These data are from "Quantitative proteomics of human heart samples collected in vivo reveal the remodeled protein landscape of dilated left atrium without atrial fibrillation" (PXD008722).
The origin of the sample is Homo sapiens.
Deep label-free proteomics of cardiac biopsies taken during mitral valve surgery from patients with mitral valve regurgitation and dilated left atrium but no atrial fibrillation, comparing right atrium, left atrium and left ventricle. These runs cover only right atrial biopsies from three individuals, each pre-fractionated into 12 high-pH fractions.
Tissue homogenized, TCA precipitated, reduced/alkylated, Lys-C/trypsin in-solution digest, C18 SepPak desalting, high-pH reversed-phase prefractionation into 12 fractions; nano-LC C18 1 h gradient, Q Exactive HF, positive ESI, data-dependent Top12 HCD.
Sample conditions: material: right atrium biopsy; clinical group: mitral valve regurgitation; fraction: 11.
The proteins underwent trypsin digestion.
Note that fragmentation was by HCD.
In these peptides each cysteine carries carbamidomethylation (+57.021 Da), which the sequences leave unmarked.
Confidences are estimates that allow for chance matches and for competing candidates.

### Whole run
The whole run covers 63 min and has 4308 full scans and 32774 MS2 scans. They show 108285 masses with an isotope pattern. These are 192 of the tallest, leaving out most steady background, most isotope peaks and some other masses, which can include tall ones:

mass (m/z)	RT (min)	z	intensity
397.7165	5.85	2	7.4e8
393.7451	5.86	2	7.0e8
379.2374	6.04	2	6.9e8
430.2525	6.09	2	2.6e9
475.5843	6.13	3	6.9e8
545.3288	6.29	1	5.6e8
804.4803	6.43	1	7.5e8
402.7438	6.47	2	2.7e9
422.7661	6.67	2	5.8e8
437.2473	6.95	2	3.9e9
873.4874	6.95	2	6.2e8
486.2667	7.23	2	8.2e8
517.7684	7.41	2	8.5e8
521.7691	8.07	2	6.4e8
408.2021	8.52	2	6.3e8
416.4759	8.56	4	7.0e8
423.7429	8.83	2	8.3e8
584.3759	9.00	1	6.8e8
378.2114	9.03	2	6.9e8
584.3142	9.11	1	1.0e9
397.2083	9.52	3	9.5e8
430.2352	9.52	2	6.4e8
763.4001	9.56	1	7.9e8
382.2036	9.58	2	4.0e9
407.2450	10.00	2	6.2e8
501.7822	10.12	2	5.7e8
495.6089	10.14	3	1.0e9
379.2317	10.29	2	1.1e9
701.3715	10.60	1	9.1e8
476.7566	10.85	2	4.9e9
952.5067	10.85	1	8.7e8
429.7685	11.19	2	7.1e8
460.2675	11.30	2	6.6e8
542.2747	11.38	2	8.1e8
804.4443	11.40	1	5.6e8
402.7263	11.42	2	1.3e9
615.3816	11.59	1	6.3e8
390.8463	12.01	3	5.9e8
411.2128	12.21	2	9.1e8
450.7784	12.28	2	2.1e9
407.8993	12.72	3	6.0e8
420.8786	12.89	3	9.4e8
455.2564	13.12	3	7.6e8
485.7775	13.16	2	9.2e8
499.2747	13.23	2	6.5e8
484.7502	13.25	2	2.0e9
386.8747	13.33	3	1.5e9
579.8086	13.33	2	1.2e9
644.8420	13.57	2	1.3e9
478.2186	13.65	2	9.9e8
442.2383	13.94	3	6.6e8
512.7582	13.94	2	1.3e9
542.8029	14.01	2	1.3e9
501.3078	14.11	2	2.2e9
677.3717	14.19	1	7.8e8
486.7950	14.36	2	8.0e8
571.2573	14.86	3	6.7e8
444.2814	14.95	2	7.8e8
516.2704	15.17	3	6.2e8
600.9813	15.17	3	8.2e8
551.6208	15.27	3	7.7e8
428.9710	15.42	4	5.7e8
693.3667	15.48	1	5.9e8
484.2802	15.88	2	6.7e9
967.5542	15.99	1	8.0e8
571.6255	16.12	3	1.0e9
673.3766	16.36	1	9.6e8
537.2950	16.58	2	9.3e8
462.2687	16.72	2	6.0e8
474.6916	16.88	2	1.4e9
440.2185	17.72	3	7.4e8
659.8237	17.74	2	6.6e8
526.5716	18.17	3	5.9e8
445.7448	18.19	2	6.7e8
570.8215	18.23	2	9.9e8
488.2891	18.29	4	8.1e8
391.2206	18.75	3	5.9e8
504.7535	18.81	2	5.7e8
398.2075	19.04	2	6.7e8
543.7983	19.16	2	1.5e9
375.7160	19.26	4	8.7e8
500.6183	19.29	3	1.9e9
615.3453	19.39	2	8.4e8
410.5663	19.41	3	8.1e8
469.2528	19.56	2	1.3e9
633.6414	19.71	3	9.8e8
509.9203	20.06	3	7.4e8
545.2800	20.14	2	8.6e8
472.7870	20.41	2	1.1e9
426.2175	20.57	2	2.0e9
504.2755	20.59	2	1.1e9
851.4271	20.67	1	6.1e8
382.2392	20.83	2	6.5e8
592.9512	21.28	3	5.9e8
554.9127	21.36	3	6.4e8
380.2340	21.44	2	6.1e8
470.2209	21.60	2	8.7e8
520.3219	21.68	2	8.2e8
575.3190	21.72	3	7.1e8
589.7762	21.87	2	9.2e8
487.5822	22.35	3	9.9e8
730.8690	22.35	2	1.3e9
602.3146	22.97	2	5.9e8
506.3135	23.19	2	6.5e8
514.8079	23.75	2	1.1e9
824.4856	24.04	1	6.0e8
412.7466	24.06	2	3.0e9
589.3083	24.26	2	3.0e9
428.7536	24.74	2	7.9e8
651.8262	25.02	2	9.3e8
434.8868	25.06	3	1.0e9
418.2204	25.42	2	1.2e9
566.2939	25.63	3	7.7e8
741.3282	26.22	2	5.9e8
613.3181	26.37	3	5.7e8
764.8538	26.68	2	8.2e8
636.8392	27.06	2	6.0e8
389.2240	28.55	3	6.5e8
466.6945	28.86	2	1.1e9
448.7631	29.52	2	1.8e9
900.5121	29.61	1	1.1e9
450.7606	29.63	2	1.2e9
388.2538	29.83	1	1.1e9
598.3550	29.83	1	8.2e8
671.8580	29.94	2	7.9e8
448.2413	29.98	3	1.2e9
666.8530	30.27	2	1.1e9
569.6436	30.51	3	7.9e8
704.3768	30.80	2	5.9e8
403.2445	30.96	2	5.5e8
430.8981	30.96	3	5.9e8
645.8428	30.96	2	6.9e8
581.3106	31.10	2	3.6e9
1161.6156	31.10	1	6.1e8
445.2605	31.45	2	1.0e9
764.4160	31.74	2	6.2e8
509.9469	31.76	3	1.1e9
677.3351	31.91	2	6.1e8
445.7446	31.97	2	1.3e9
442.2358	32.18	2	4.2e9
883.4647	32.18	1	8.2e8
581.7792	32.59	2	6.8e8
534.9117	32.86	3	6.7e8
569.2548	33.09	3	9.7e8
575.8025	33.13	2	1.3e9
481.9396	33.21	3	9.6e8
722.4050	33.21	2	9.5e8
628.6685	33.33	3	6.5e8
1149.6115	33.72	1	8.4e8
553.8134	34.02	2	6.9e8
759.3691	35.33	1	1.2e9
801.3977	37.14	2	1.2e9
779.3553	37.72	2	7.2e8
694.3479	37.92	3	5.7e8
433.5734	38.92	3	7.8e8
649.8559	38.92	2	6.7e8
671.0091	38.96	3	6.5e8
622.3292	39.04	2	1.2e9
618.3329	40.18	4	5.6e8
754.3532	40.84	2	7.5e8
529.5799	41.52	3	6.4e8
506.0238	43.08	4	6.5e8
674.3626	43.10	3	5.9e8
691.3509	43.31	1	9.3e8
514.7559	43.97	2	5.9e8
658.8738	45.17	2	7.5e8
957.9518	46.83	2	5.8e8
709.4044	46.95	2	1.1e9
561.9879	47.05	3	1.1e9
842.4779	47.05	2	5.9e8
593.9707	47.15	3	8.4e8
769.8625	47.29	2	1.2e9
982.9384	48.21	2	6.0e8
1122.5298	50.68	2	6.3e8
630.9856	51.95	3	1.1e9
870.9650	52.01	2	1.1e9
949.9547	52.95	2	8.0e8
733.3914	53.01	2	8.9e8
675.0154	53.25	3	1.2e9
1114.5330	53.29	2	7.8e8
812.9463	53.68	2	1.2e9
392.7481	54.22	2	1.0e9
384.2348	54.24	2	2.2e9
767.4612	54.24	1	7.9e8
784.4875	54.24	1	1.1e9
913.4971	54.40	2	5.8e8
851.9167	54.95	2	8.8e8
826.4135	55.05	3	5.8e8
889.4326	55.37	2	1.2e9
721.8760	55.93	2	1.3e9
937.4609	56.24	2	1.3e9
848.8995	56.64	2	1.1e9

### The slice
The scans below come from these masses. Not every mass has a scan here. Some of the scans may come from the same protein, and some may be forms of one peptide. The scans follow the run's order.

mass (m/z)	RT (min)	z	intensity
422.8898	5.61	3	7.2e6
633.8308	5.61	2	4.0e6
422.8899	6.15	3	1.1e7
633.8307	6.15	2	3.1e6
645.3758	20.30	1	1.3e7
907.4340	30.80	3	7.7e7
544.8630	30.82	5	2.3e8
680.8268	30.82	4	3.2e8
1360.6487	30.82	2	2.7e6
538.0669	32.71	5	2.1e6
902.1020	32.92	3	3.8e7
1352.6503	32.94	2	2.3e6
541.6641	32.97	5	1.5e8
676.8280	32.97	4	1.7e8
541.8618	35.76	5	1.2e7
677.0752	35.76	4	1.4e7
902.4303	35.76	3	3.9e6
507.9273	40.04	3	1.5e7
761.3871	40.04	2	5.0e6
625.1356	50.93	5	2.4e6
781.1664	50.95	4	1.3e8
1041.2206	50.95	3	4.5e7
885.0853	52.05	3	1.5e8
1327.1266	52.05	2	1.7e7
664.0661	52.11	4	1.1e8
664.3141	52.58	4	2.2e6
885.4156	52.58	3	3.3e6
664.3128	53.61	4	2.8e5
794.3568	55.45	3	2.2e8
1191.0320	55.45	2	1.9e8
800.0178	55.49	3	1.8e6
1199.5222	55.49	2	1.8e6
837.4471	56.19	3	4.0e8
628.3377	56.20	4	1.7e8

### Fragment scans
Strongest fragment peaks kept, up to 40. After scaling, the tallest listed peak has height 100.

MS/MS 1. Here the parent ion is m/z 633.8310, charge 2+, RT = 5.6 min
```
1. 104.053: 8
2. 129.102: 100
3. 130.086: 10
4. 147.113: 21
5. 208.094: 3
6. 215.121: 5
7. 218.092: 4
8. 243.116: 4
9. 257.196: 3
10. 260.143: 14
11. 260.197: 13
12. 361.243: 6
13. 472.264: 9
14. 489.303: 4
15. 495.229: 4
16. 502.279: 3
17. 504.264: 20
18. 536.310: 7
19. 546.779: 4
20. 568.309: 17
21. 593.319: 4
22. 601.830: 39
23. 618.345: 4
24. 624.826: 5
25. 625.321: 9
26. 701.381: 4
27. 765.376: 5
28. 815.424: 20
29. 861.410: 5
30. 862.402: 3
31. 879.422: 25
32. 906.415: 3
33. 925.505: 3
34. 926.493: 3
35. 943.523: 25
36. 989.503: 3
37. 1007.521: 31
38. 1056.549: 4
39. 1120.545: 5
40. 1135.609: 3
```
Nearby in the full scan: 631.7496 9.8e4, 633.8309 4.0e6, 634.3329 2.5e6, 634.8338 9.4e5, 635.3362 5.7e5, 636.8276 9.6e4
Explained peaks: [(147.113, "y1+"), (260.197, "y2+"), (361.243, "y3+"), (489.303, "y4+"), (618.345, "y5+"), (765.376, "y6+"), (879.422, "y7+"), (1007.521, "y8+"), (504.264, "y8++"), (1135.609, "y9+"), (568.309, "y9++"), (260.143, "b2+"), (502.279, "b4+"), (906.415, "b7+"), (1120.545, "b9+"), (129.102, "y1-H2O+"), (130.086, "y1-NH3+"), (701.381, "y6-CH4SO+"), (815.424, "y7-CH4SO+"), (861.410, "y7-H2O+"), (862.402, "y7-NH3+"), (943.523, "y8-CH4SO+"), (989.503, "y8-H2O+"), (472.264, "y8-CH4SO++"), (536.310, "y9-CH4SO++"), (243.116, "b2-NH3+"), (495.229, "b8-H2O++"), (1056.549, "b9-CH4SO+"), (601.830, "prec-CH4SO++"), (624.826, "prec-H2O++"), (625.321, "prec-NH3++"), (257.196, "int KK"), (104.053, "imm M")]
Likeliest peptide: MKKNM(ox)EQTIK (high)
Protein: Myosin-6 (MYH6, P13533) (or a close relative)

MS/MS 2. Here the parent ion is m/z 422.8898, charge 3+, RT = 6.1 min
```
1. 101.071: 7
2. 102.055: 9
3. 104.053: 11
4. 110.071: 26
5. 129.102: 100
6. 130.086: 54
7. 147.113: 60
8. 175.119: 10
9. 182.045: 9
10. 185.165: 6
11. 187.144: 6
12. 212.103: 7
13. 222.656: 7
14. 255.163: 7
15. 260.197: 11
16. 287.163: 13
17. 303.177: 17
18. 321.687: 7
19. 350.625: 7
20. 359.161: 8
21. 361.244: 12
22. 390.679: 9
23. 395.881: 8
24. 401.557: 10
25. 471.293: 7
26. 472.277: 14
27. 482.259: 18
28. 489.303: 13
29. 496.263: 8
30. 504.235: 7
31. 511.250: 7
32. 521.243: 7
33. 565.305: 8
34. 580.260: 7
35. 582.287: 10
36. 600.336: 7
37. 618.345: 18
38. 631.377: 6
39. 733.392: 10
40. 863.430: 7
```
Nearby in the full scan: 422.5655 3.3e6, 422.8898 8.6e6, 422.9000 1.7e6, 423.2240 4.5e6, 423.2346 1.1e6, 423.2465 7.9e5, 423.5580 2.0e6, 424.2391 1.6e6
The same neutral mass as scan 1, at another charge. A modification may sit on another residue here, which would move the fragments between the two sites. The peaks in common include scan 1's y1+, y2+, y3+, y4+ and y5+.
Explained peaks: [(147.113, "y1+"), (260.197, "y2+"), (361.244, "y3+"), (489.303, "y4+"), (618.345, "y5+"), (863.430, "y7+"), (496.263, "y8++"), (504.235, "b8++"), (129.102, "y1-H2O+"), (130.086, "y1-NH3+"), (471.293, "y4-H2O+"), (472.277, "y4-NH3+"), (600.336, "y5-H2O+"), (401.557, "prec-CH4SO+++"), (101.071, "imm Q"), (102.055, "imm E"), (104.053, "imm M")]
Likeliest peptide: M(ox)KKNMEQTIK (high)
Protein: Myosin-6 (MYH6, P13533) (or a close relative)

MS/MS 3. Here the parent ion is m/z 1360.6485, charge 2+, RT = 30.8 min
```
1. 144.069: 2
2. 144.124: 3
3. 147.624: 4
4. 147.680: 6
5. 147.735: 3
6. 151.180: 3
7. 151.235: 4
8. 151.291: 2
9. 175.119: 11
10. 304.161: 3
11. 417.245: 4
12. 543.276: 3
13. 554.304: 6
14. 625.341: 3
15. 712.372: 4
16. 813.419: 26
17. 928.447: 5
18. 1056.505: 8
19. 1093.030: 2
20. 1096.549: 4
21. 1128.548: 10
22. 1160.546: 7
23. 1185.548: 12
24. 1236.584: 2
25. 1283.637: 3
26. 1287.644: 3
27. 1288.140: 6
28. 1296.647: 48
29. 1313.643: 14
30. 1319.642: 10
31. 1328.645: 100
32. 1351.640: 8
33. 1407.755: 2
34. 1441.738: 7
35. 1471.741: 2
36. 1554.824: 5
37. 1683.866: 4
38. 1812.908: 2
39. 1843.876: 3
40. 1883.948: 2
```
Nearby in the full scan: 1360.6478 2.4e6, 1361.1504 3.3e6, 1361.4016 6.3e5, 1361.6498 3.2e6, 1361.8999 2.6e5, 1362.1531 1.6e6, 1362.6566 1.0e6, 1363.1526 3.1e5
Explained peaks: [(175.119, "y1+"), (304.161, "y2+"), (417.245, "y3+"), (554.304, "y4+"), (625.341, "y5+"), (712.372, "y6+"), (813.419, "y7+"), (928.447, "y8+"), (1056.505, "y9+"), (1185.548, "y10+"), (1313.643, "y11+"), (1441.738, "y12+"), (1554.824, "y13+"), (1683.866, "y14+"), (1812.908, "y15+"), (1883.948, "y16+"), (1160.546, "y20++"), (543.276, "b6+"), (1128.548, "y20-CH4SO++"), (1471.741, "b14-CH4SO+"), (1843.876, "b17-CH4SO+"), (1328.645, "prec-CH4SO++"), (1351.640, "prec-H2O++")]
Likeliest peptide: AITDAAM(ox)M(ox)AEELKKEQDTSAHLER (high)
Protein: Myosin-6 (MYH6, P13533) (or a close relative)

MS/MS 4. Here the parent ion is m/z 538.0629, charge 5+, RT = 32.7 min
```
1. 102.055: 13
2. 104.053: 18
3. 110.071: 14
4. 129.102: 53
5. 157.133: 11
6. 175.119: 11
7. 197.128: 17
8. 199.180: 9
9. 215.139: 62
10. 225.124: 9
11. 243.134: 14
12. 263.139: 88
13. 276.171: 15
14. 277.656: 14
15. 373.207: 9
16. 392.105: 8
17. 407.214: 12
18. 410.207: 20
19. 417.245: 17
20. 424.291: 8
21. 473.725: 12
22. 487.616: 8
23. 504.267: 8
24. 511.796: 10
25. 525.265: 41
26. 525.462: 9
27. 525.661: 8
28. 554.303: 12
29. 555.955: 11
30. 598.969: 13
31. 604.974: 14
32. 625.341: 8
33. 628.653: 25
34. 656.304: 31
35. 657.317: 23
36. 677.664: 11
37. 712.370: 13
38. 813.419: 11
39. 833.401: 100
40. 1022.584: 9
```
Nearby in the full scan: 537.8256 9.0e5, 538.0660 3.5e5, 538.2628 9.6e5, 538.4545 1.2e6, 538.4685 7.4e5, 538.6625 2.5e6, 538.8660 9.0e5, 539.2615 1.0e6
Explained peaks: [(175.119, "y1+"), (417.245, "y3+"), (554.303, "y4+"), (277.656, "y4++"), (625.341, "y5+"), (712.370, "y6+"), (813.419, "y7+"), (407.214, "y7++"), (604.974, "y15+++"), (628.653, "y16+++"), (677.664, "y17+++"), (525.265, "b6+"), (656.304, "b7+"), (157.133, "a2+"), (102.055, "imm E"), (104.053, "imm M"), (110.071, "imm H")]
Likeliest peptide: AITD(-h2o)AAMM(ox)AEELKKEQDTSAHLER (very low) or AIT(-h2o)DAAMM(ox)AEELKKEQDTSAHLER (very low)
The peaks do not settle the modification site.
Protein: Myosin-6 (MYH6, P13533) (or a close relative), if the peptide is right

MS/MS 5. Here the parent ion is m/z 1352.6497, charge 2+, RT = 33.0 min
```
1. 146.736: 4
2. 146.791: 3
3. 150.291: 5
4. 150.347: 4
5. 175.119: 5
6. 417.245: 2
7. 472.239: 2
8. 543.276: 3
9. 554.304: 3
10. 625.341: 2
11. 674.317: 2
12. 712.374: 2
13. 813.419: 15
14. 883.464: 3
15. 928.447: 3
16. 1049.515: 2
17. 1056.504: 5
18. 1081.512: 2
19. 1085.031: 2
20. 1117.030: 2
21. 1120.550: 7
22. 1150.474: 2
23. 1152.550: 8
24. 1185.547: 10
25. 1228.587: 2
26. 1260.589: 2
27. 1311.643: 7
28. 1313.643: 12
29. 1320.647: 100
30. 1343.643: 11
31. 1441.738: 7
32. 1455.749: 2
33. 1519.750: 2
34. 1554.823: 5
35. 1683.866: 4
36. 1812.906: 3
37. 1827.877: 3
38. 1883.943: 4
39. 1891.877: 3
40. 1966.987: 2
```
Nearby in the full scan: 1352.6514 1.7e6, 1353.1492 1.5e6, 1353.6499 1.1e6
Relative to scan 3, this peptide measures about 16.00 Da lighter. Recurring here: that scan's y9+, y10+, y11+, y12+, y13+, y14+, y15+ and y16+. Shifted by that mass, divided by the ion's charge: that scan's y20++ to 1152.550.
Explained peaks: [(175.119, "y1+"), (417.245, "y3+"), (554.304, "y4+"), (625.341, "y5+"), (712.374, "y6+"), (813.419, "y7+"), (928.447, "y8+"), (1056.504, "y9+"), (1185.547, "y10+"), (1313.643, "y11+"), (1441.738, "y12+"), (1554.823, "y13+"), (1683.866, "y14+"), (1812.906, "y15+"), (1883.943, "y16+"), (1081.512, "y18++"), (1117.030, "y19++"), (1152.550, "y20++"), (1260.589, "y22++"), (472.239, "b5+"), (543.276, "b6+"), (674.317, "b7+"), (1150.474, "b11+"), (1519.750, "b14+"), (1891.877, "b17+"), (1966.987, "y17-CH4SO+"), (1049.515, "y18-CH4SO++"), (1085.031, "y19-CH4SO++"), (1120.550, "y20-CH4SO++"), (1228.587, "y22-CH4SO++"), (1455.749, "b14-CH4SO+"), (1827.877, "b17-CH4SO+"), (1320.647, "prec-CH4SO++"), (1343.643, "prec-H2O++")]
Likeliest peptide: AITDAAMM(ox)AEELKKEQDTSAHLER (fairly high) or AITDAAM(ox)MAEELKKEQDTSAHLER (very low)
The peaks do not settle the modification site.
Protein: Myosin-6 (MYH6, P13533) (or a close relative)

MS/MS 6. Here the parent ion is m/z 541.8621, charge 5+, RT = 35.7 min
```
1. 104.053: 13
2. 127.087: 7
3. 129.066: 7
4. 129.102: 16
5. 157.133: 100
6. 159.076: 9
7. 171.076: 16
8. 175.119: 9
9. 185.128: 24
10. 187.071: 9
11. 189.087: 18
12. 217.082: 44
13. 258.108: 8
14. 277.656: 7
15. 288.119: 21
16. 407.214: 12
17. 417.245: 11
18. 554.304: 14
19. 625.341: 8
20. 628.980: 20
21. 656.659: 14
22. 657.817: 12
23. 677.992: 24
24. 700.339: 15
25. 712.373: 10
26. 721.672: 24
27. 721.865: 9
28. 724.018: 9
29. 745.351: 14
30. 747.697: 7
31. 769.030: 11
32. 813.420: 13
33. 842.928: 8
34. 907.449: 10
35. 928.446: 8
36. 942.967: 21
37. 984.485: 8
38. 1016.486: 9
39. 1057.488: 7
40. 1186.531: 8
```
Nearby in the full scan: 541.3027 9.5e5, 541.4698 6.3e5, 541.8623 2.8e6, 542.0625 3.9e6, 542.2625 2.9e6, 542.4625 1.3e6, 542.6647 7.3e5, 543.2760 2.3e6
Compared with scan 5, the neutral mass is about 0.99 Da heavier. The peaks in common include that scan's y1+, y3+, y4+, y5+, y6+, y7+ and y8+. Moved by the same mass: scan 5's y9+ to 1057.488, y10+ to 1186.531.
Explained peaks: [(175.119, "y1+"), (417.245, "y3+"), (554.304, "y4+"), (277.656, "y4++"), (625.341, "y5+"), (712.373, "y6+"), (813.420, "y7+"), (407.214, "y7++"), (928.446, "y8+"), (1057.488, "y9+"), (1186.531, "y10+"), (657.817, "y11++"), (721.865, "y12++"), (842.928, "y14++"), (907.449, "y15++"), (942.967, "y16++"), (628.980, "y16+++"), (1016.486, "y17++"), (677.992, "y17+++"), (721.672, "y18+++"), (745.351, "y19+++"), (769.030, "y20+++"), (185.128, "b2+"), (984.485, "y17-CH4SO++"), (157.133, "a2+"), (159.076, "int SA"), (171.076, "int TS-H2O"), (187.071, "int DA"), (189.087, "int TS"), (217.082, "int TD"), (258.108, "int DAA"), (288.119, "int TDA"), (104.053, "imm M")]
Likeliest peptide: AITDAAMM(ox)AEELKKEQ(deam)DTSAHLER (fairly high) or AITDAAM(ox)MAEELKKEQ(deam)DTSAHLER (very low)
The peaks do not settle the modification site.
Protein: Myosin-6 (MYH6, P13533) (or a close relative)

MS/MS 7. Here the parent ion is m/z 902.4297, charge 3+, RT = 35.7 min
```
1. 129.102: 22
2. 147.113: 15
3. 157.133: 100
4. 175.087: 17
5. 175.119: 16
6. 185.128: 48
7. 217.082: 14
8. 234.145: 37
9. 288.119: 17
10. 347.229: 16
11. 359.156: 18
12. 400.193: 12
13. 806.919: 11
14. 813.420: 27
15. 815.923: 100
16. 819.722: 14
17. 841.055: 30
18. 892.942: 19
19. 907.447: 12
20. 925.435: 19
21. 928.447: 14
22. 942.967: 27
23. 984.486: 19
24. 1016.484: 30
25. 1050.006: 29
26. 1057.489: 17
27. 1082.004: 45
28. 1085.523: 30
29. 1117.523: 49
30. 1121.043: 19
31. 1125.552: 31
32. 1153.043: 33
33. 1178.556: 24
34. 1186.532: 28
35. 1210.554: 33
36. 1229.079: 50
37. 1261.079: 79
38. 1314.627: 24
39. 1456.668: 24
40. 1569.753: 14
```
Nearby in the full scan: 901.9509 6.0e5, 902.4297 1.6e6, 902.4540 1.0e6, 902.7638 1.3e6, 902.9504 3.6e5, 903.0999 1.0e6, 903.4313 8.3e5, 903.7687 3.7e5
The same neutral mass as scan 6, in a different charge state and at about the same time. Recurring here: scan 6's y1+, y7+, y8+, y9+, y10+, y15++, y16++ and y17++.
Explained peaks: [(175.119, "y1+"), (813.420, "y7+"), (928.447, "y8+"), (1057.489, "y9+"), (1186.532, "y10+"), (1314.627, "y11+"), (907.447, "y15++"), (942.967, "y16++"), (1016.484, "y17++"), (1082.004, "y18++"), (1117.523, "y19++"), (1153.043, "y20++"), (1210.554, "y21++"), (1261.079, "y22++"), (841.055, "y22+++"), (185.128, "b2+"), (984.486, "y17-CH4SO++"), (1050.006, "y18-CH4SO++"), (1085.523, "y19-CH4SO++"), (1121.043, "y20-CH4SO++"), (1178.556, "y21-CH4SO++"), (1229.079, "y22-CH4SO++"), (157.133, "a2+"), (217.082, "int TD"), (288.119, "int TDA"), (359.156, "int TDAA")]
Likeliest peptide: AITDAAMM(ox)AEELKKEQ(deam)DTSAHLER (fairly high)
Protein: Myosin-6 (MYH6, P13533) (or a close relative)

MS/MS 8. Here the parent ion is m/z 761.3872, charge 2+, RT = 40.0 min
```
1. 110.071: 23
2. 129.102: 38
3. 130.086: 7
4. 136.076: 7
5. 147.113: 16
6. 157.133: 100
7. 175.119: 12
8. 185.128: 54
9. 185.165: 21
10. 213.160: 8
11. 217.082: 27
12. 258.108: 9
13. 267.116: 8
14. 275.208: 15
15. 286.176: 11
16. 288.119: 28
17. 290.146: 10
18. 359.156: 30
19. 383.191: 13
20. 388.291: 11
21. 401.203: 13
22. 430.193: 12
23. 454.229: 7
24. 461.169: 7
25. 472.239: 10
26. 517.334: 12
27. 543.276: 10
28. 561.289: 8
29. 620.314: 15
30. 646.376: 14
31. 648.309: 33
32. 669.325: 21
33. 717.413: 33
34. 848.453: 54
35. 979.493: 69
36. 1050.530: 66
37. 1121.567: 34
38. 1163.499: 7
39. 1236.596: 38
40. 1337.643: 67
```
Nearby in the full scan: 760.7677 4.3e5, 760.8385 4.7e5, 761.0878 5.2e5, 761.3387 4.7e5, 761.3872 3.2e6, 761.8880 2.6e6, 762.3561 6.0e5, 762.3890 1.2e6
Compared with scan 5, the neutral mass is about 1182.52 Da lighter. Shared peaks include scan 5's b5+ and b6+. Shifted by that mass, divided by the ion's charge: scan 5's y20++ to 561.289 (y10++ here), y22++ to 669.325 (y12++ here).
Explained peaks: [(147.113, "y1+"), (275.208, "y2+"), (388.291, "y3+"), (517.334, "y4+"), (646.376, "y5+"), (717.413, "y6+"), (848.453, "y7+"), (979.493, "y8+"), (1050.530, "y9+"), (1121.567, "y10+"), (561.289, "y10++"), (1236.596, "y11+"), (1337.643, "y12+"), (669.325, "y12++"), (185.128, "b2+"), (286.176, "b3+"), (401.203, "b4+"), (472.239, "b5+"), (543.276, "b6+"), (129.102, "y1-H2O+"), (130.086, "y1-NH3+"), (383.191, "b4-H2O+"), (454.229, "b5-H2O+"), (157.133, "a2+"), (217.082, "int TD"), (258.108, "int DAA"), (288.119, "int TDA"), (359.156, "int TDAA"), (461.169, "int MAEE")]
Likeliest peptide: AITDAAMMAEELKK (high)
Protein: Myosin-6 (MYH6, P13533) (or a close relative)

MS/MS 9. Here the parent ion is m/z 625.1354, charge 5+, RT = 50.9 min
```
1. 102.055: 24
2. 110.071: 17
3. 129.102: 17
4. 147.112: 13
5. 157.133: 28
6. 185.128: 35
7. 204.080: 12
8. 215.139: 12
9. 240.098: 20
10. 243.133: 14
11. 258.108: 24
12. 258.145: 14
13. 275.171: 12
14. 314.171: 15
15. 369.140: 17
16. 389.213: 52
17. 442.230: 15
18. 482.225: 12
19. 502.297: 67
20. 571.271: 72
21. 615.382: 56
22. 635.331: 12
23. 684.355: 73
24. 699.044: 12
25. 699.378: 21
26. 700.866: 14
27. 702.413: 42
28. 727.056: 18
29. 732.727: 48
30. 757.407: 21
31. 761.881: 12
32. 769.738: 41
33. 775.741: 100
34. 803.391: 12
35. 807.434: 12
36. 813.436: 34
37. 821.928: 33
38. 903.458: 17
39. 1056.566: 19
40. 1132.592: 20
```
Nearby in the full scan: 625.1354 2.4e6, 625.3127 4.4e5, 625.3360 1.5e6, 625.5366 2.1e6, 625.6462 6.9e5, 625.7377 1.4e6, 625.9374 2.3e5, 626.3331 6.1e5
Explained peaks: [(147.112, "y1+"), (275.171, "y2+"), (389.213, "y3+"), (502.297, "y4+"), (615.382, "y5+"), (702.413, "y6+"), (1132.592, "y10+"), (635.331, "y11++"), (699.044, "y18+++"), (732.727, "y19+++"), (775.741, "y20+++"), (813.436, "y21+++"), (185.128, "b2+"), (314.171, "b3+"), (442.230, "b4+"), (571.271, "b5+"), (684.355, "b6+"), (129.102, "y1-H2O+"), (258.145, "y2-NH3+"), (157.133, "a2+"), (215.139, "int EL-CO"), (240.098, "int EQ-H2O"), (243.133, "int EL"), (258.108, "int EQ"), (102.055, "imm E"), (110.071, "imm H"), (699.378, "y18+++ isotope")]
Likeliest peptide: LAEQELIETSERVQLLHSQNTSLINQK (high)
Protein: Myosin-6 (MYH6, P13533) (or a close relative)

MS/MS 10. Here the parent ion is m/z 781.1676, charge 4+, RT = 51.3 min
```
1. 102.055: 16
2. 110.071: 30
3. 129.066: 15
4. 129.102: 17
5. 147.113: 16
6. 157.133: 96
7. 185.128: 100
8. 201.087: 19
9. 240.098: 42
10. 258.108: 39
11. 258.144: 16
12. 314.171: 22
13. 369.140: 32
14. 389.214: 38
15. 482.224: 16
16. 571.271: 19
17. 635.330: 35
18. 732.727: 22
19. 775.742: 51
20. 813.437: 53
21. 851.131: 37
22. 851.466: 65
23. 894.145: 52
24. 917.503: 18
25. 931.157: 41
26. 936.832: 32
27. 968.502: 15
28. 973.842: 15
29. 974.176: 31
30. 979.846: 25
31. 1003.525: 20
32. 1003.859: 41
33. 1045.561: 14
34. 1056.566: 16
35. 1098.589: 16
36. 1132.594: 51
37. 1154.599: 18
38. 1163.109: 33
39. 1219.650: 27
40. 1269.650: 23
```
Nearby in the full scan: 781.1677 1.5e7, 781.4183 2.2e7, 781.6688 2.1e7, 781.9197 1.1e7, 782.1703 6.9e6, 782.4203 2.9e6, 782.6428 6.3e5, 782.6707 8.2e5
Same neutral mass as scan 9, in a different charge state and at about the same time. Recurring here: scan 9's b5+, y1+, y3+, y10+, y11++, y19+++, y20+++ and y21+++.
Explained peaks: [(147.113, "y1+"), (389.214, "y3+"), (917.503, "y8+"), (1045.561, "y9+"), (1132.594, "y10+"), (1269.650, "y11+"), (635.330, "y11++"), (1098.589, "y19++"), (732.727, "y19+++"), (1163.109, "y20++"), (775.742, "y20+++"), (1219.650, "y21++"), (813.437, "y21+++"), (851.131, "y22+++"), (894.145, "y23+++"), (936.832, "y24+++"), (979.846, "y25+++"), (1003.525, "y26+++"), (185.128, "b2+"), (314.171, "b3+"), (571.271, "b5+"), (129.102, "y1-H2O+"), (258.144, "y2-NH3+"), (1154.599, "y20-NH3++"), (157.133, "a2+"), (201.087, "int AE"), (240.098, "int EQ-H2O"), (258.108, "int EQ"), (102.055, "imm E"), (110.071, "imm H"), (851.466, "y22+++ isotope"), (1003.859, "y26+++ isotope")]
Likeliest peptide: LAEQELIETSERVQLLHSQNTSLINQK (high)
Protein: Myosin-6 (MYH6, P13533) (or a close relative)

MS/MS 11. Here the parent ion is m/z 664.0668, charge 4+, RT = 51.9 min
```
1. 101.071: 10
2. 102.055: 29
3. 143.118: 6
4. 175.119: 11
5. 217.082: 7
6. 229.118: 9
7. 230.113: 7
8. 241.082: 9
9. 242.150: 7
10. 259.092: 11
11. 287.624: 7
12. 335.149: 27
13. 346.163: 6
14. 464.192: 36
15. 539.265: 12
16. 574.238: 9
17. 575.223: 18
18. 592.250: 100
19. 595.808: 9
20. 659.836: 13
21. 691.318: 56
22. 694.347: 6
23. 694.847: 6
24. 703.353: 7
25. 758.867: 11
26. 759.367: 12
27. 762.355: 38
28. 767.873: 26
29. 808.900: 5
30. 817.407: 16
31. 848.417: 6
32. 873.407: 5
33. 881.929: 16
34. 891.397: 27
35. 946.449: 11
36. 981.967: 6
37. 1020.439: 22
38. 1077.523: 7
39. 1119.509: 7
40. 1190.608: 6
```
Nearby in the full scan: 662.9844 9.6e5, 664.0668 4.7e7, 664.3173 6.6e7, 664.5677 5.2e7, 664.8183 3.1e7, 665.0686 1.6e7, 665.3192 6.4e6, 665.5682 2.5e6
Explained peaks: [(175.119, "y1+"), (335.149, "y2+"), (464.192, "y3+"), (592.250, "y4+"), (691.318, "y5+"), (346.163, "y5++"), (762.355, "y6+"), (891.397, "y7+"), (1020.439, "y8+"), (1119.509, "y9+"), (848.417, "b7+"), (1077.523, "b9+"), (539.265, "b9++"), (1190.608, "b10+"), (595.808, "b10++"), (659.836, "b11++"), (703.353, "b12++"), (767.873, "b13++"), (817.407, "b14++"), (881.929, "b15++"), (946.449, "b16++"), (981.967, "b17++"), (574.238, "y4-H2O+"), (575.223, "y4-NH3+"), (287.624, "y4-H2O++"), (694.347, "b12-H2O++"), (758.867, "b13-H2O++"), (759.367, "b13-NH3++"), (808.900, "b14-NH3++"), (217.082, "int ES"), (229.118, "int DL"), (230.113, "int TQ"), (241.082, "int EE-H2O"), (242.150, "int QL"), (259.092, "int EE"), (101.071, "imm Q"), (102.055, "imm E"), (694.847, "b12-H2O++ isotope")]
Likeliest peptide: KKM(ox)ESDLTQLQSEVEEAVQECR (high)
Protein: Myosin-6 (MYH6, P13533)

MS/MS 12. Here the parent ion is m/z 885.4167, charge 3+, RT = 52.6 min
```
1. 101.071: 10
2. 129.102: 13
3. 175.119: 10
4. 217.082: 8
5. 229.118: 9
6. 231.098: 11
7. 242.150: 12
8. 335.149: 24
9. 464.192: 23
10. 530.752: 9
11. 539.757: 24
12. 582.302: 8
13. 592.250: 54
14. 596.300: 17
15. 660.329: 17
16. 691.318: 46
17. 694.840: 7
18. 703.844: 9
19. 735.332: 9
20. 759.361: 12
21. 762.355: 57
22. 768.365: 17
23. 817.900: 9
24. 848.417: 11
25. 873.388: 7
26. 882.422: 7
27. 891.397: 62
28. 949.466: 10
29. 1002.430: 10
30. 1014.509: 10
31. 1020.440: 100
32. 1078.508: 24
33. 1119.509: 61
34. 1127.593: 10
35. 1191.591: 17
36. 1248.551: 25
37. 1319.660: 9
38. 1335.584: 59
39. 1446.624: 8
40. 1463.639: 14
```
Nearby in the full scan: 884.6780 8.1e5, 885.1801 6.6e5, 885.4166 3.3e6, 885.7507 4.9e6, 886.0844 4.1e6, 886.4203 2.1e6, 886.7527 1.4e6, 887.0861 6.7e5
Against scan 11, this peptide measures about 0.99 Da heavier. Shared peaks include that scan's y2+, y3+, y4+, y5+, y6+, y7+, y8+ and y9+. Moved by the same mass, divided by the ion's charge: that scan's b9+ to 1078.508, b9++ to 539.757, b10+ to 1191.591, b10++ to 596.300, b11++ to 660.329.
Explained peaks: [(175.119, "y1+"), (335.149, "y2+"), (464.192, "y3+"), (592.250, "y4+"), (691.318, "y5+"), (762.355, "y6+"), (891.397, "y7+"), (1020.440, "y8+"), (1119.509, "y9+"), (1248.551, "y10+"), (1335.584, "y11+"), (1463.639, "y12+"), (129.102, "b2++"), (735.332, "b6+"), (848.417, "b7+"), (949.466, "b8+"), (1078.508, "b9+"), (539.757, "b9++"), (1191.591, "b10+"), (596.300, "b10++"), (1319.660, "b11+"), (660.329, "b11++"), (703.844, "b12++"), (768.365, "b13++"), (817.900, "b14++"), (882.422, "b15++"), (873.388, "y7-H2O+"), (1002.430, "y8-H2O+"), (1446.624, "y12-NH3+"), (1014.509, "b9-CH4SO+"), (530.752, "b9-H2O++"), (1127.593, "b10-CH4SO+"), (694.840, "b12-H2O++"), (759.361, "b13-H2O++"), (217.082, "int ES"), (229.118, "int DL"), (231.098, "int TQ(deam)"), (242.150, "int LQ"), (101.071, "imm Q")]
Likeliest peptide: KKM(ox)ESDLTQ(deam)LQSEVEEAVQECR (high)
Protein: Myosin-6 (MYH6, P13533)

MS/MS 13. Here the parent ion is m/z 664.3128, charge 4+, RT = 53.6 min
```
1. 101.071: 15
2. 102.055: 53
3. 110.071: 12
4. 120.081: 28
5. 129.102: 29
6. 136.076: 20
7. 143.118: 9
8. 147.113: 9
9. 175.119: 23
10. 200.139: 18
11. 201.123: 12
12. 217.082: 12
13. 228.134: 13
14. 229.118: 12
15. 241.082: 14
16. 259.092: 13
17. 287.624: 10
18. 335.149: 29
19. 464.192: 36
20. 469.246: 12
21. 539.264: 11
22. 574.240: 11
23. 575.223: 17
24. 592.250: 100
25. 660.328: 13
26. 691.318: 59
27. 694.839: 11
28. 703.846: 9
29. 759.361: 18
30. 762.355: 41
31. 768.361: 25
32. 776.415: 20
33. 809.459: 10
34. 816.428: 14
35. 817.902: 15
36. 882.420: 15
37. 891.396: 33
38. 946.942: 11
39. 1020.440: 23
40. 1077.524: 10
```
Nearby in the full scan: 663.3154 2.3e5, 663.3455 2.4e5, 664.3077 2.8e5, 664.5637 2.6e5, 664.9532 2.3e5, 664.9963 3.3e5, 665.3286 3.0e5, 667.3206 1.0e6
The same neutral mass as scan 12, at another charge. A modification may sit on another residue here, which would move the fragments between the two sites. The peaks in common include that scan's y1+, y2+, y3+, y4+, y5+, y6+, y7+ and y8+.
Explained peaks: [(175.119, "y1+"), (335.149, "y2+"), (464.192, "y3+"), (592.250, "y4+"), (691.318, "y5+"), (762.355, "y6+"), (891.396, "y7+"), (1020.440, "y8+"), (129.102, "b2++"), (1077.524, "b9+"), (539.264, "b9++"), (660.328, "b11++"), (703.846, "b12++"), (768.361, "b13++"), (817.902, "b14++"), (882.420, "b15++"), (946.942, "b16++"), (574.240, "y4-H2O+"), (575.223, "y4-NH3+"), (287.624, "y4-H2O++"), (694.839, "b12-H2O++"), (759.361, "b13-H2O++"), (200.139, "int VQ-CO"), (201.123, "int DL-CO"), (217.082, "int ES"), (228.134, "int VQ"), (229.118, "int DL"), (241.082, "int EE-H2O"), (259.092, "int EE"), (101.071, "imm Q"), (102.055, "imm E")]
Likeliest peptide: KKM(ox)ESDLTQLQ(deam)SEVEEAVQECR (fairly high)
Protein: Myosin-6 (MYH6, P13533)

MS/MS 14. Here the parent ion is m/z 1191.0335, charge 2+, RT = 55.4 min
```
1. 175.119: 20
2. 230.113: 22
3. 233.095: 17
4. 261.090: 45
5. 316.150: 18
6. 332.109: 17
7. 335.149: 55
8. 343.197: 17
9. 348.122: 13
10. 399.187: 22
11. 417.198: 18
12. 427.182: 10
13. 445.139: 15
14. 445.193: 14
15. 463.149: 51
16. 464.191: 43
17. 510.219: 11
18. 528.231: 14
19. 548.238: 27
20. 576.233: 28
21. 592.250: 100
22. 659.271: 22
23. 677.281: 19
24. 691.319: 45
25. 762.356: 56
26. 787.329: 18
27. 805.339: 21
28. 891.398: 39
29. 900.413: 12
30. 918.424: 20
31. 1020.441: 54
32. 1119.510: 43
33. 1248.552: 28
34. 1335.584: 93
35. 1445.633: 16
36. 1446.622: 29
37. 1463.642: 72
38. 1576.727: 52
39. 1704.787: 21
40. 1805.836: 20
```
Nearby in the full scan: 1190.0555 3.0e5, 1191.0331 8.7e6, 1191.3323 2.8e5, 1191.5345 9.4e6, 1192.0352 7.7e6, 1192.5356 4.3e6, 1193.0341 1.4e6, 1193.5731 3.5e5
Against scan 11, the neutral mass is about 272.19 Da lighter. Recurring here: scan 11's y2+, y3+, y4+, y5+, y6+, y7+, y8+ and y9+. Moved by the same mass: that scan's b7+ to 576.233 (b5+ here), b9+ to 805.339 (b7+ here), b10+ to 918.424 (b8+ here).
Explained peaks: [(175.119, "y1+"), (335.149, "y2+"), (464.191, "y3+"), (592.250, "y4+"), (691.319, "y5+"), (762.356, "y6+"), (891.398, "y7+"), (1020.441, "y8+"), (1119.510, "y9+"), (1248.552, "y10+"), (1335.584, "y11+"), (1463.642, "y12+"), (1576.727, "y13+"), (1704.787, "y14+"), (1805.836, "y15+"), (261.090, "b2+"), (348.122, "b3+"), (463.149, "b4+"), (576.233, "b5+"), (677.281, "b6+"), (805.339, "b7+"), (918.424, "b8+"), (1445.633, "y12-H2O+"), (1446.622, "y12-NH3+"), (445.139, "b4-H2O+"), (659.271, "b6-H2O+"), (787.329, "b7-H2O+"), (900.413, "b8-H2O+"), (233.095, "a2+"), (548.238, "a5+"), (230.113, "int TQ"), (316.150, "int SDL"), (332.109, "int ESD"), (343.197, "int LTQ"), (417.198, "int SDLT"), (445.193, "int ESDL")]
Likeliest peptide: MESDLTQLQSEVEEAVQECR (high)
Protein: Myosin-6 (MYH6, P13533)

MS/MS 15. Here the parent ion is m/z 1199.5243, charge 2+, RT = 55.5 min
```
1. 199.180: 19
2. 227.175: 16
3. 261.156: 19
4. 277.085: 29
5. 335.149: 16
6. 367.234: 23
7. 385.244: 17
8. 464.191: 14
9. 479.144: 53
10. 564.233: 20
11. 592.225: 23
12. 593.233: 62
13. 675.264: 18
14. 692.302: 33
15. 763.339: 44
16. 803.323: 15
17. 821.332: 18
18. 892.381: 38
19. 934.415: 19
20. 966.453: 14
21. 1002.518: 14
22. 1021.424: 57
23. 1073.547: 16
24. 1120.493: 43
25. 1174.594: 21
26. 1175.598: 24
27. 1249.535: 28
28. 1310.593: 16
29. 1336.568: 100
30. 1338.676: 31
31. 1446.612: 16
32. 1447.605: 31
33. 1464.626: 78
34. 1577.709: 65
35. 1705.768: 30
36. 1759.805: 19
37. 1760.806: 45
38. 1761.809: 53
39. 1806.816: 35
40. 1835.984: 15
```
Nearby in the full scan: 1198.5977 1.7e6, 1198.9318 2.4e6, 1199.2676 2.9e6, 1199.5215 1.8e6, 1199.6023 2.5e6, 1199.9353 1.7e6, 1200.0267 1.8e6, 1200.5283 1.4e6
Relative to scan 13, the neutral mass is about 256.19 Da lighter. The peaks in common include that scan's y2+ and y3+. Shifted by that mass: that scan's b9+ to 821.332 (b7+ here).
Explained peaks: [(335.149, "y2+"), (464.191, "y3+"), (593.233, "y4+"), (692.302, "y5+"), (763.339, "y6+"), (892.381, "y7+"), (1021.424, "y8+"), (1120.493, "y9+"), (1249.535, "y10+"), (1336.568, "y11+"), (1464.626, "y12+"), (1577.709, "y13+"), (1705.768, "y14+"), (1806.816, "y15+"), (277.085, "b2+"), (479.144, "b4+"), (592.225, "b5+"), (821.332, "b7+"), (934.415, "b8+"), (1446.612, "y12-H2O+"), (1447.605, "y12-NH3+"), (675.264, "b6-H2O+"), (803.323, "b7-H2O+"), (564.233, "a5+")]
Likeliest peptide: M(ox)ESDLTQLQSEVEEAVQ(deam)ECR (high)
Protein: Myosin-6 (MYH6, P13533)

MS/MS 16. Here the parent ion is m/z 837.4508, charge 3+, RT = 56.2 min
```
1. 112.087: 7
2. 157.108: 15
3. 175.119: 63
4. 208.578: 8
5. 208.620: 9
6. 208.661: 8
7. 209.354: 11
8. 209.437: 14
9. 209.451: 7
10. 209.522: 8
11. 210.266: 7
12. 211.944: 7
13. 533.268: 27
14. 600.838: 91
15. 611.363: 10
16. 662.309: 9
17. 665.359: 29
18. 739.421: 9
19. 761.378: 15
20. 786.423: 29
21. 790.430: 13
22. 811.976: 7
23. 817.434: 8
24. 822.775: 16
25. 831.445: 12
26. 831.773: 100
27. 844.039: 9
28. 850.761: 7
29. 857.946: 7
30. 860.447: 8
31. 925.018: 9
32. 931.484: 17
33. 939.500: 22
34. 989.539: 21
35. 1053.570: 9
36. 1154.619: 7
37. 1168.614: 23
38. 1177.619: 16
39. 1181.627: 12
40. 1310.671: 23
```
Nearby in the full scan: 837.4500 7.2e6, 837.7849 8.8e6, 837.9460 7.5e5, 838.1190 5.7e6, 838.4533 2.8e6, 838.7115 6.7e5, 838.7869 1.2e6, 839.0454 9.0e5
Explained peaks: [(175.119, "y1+"), (533.268, "y4+"), (662.309, "y5+"), (761.378, "y6+"), (860.447, "y7+"), (931.484, "y8+"), (600.838, "y10++"), (665.359, "y11++"), (786.423, "y13++"), (1177.619, "y20++"), (611.363, "b5+"), (739.421, "b6+"), (939.500, "b8+"), (1181.627, "b10+"), (1310.671, "b11+"), (790.430, "b13++"), (925.018, "b16++"), (989.539, "b17++"), (1053.570, "b18++"), (1168.614, "b20++"), (157.108, "y1-H2O+"), (817.434, "b14-NH3++"), (831.445, "prec-H2O+++"), (831.773, "prec-NH3+++"), (112.087, "imm R-NH3")]
Likeliest peptide: RNNLLQAELEELRAVVEQTER (high)
Protein: Myosin-6 (MYH6, P13533) (or a close relative)

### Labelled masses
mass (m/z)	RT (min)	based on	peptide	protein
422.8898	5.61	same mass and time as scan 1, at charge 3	MKKNM(ox)EQTIK	MYH6 (or a close relative)
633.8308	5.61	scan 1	MKKNM(ox)EQTIK	MYH6 (or a close relative)
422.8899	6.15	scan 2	M(ox)KKNMEQTIK	MYH6 (or a close relative)
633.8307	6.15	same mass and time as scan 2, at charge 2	M(ox)KKNMEQTIK	MYH6 (or a close relative)
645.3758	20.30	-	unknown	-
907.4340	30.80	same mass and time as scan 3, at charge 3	AITDAAM(ox)M(ox)AEELKKEQDTSAHLER	MYH6 (or a close relative)
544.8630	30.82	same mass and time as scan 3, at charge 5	AITDAAM(ox)M(ox)AEELKKEQDTSAHLER	MYH6 (or a close relative)
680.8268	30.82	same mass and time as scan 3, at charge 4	AITDAAM(ox)M(ox)AEELKKEQDTSAHLER	MYH6 (or a close relative)
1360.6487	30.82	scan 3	AITDAAM(ox)M(ox)AEELKKEQDTSAHLER	MYH6 (or a close relative)
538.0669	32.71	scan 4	AITD(-h2o)AAMM(ox)AEELKKEQDTSAHLER (only a guess)	MYH6 (or a close relative), if the peptide is right
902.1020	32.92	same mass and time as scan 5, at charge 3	AITDAAMM(ox)AEELKKEQDTSAHLER (site uncertain)	MYH6 (or a close relative)
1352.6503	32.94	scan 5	AITDAAMM(ox)AEELKKEQDTSAHLER (site uncertain)	MYH6 (or a close relative)
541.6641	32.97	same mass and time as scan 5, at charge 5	AITDAAMM(ox)AEELKKEQDTSAHLER (site uncertain)	MYH6 (or a close relative)
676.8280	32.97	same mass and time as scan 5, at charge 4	AITDAAMM(ox)AEELKKEQDTSAHLER (site uncertain)	MYH6 (or a close relative)
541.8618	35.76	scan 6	AITDAAMM(ox)AEELKKEQ(deam)DTSAHLER (site uncertain)	MYH6 (or a close relative)
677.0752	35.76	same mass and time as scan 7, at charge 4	AITDAAMM(ox)AEELKKEQ(deam)DTSAHLER	MYH6 (or a close relative)
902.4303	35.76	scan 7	AITDAAMM(ox)AEELKKEQ(deam)DTSAHLER	MYH6 (or a close relative)
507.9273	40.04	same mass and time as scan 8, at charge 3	AITDAAMMAEELKK	MYH6 (or a close relative)
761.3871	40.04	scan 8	AITDAAMMAEELKK	MYH6 (or a close relative)
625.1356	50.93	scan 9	LAEQELIETSERVQLLHSQNTSLINQK	MYH6 (or a close relative)
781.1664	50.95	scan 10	LAEQELIETSERVQLLHSQNTSLINQK	MYH6 (or a close relative)
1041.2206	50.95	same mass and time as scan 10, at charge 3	LAEQELIETSERVQLLHSQNTSLINQK	MYH6 (or a close relative)
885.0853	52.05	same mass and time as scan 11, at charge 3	KKM(ox)ESDLTQLQSEVEEAVQECR	MYH6
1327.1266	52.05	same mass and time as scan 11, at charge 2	KKM(ox)ESDLTQLQSEVEEAVQECR	MYH6
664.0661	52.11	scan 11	KKM(ox)ESDLTQLQSEVEEAVQECR	MYH6
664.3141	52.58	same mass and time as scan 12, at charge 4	KKM(ox)ESDLTQ(deam)LQSEVEEAVQECR	MYH6
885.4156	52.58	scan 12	KKM(ox)ESDLTQ(deam)LQSEVEEAVQECR	MYH6
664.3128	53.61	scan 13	KKM(ox)ESDLTQLQ(deam)SEVEEAVQECR	MYH6
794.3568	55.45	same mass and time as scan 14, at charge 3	MESDLTQLQSEVEEAVQECR	MYH6
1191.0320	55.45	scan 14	MESDLTQLQSEVEEAVQECR	MYH6
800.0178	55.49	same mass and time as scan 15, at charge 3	M(ox)ESDLTQLQSEVEEAVQ(deam)ECR	MYH6
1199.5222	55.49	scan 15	M(ox)ESDLTQLQSEVEEAVQ(deam)ECR	MYH6
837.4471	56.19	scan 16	RNNLLQAELEELRAVVEQTER	MYH6 (or a close relative)
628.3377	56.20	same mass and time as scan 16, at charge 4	RNNLLQAELEELRAVVEQTER	MYH6 (or a close relative)

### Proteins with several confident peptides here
- Scans 1, 2, 3, 5, 6, 7, 8, 9, 10, 11, 12, 13, 14, 15 and 16: 7 peptides of Myosin-6 (MYH6, P13533). These scans cover residues 1679-1699, 1703-1751 and 1760-1793 of its 1939 residues. 5 of the peptides could also come from a close relative. Scan 4 may belong here too.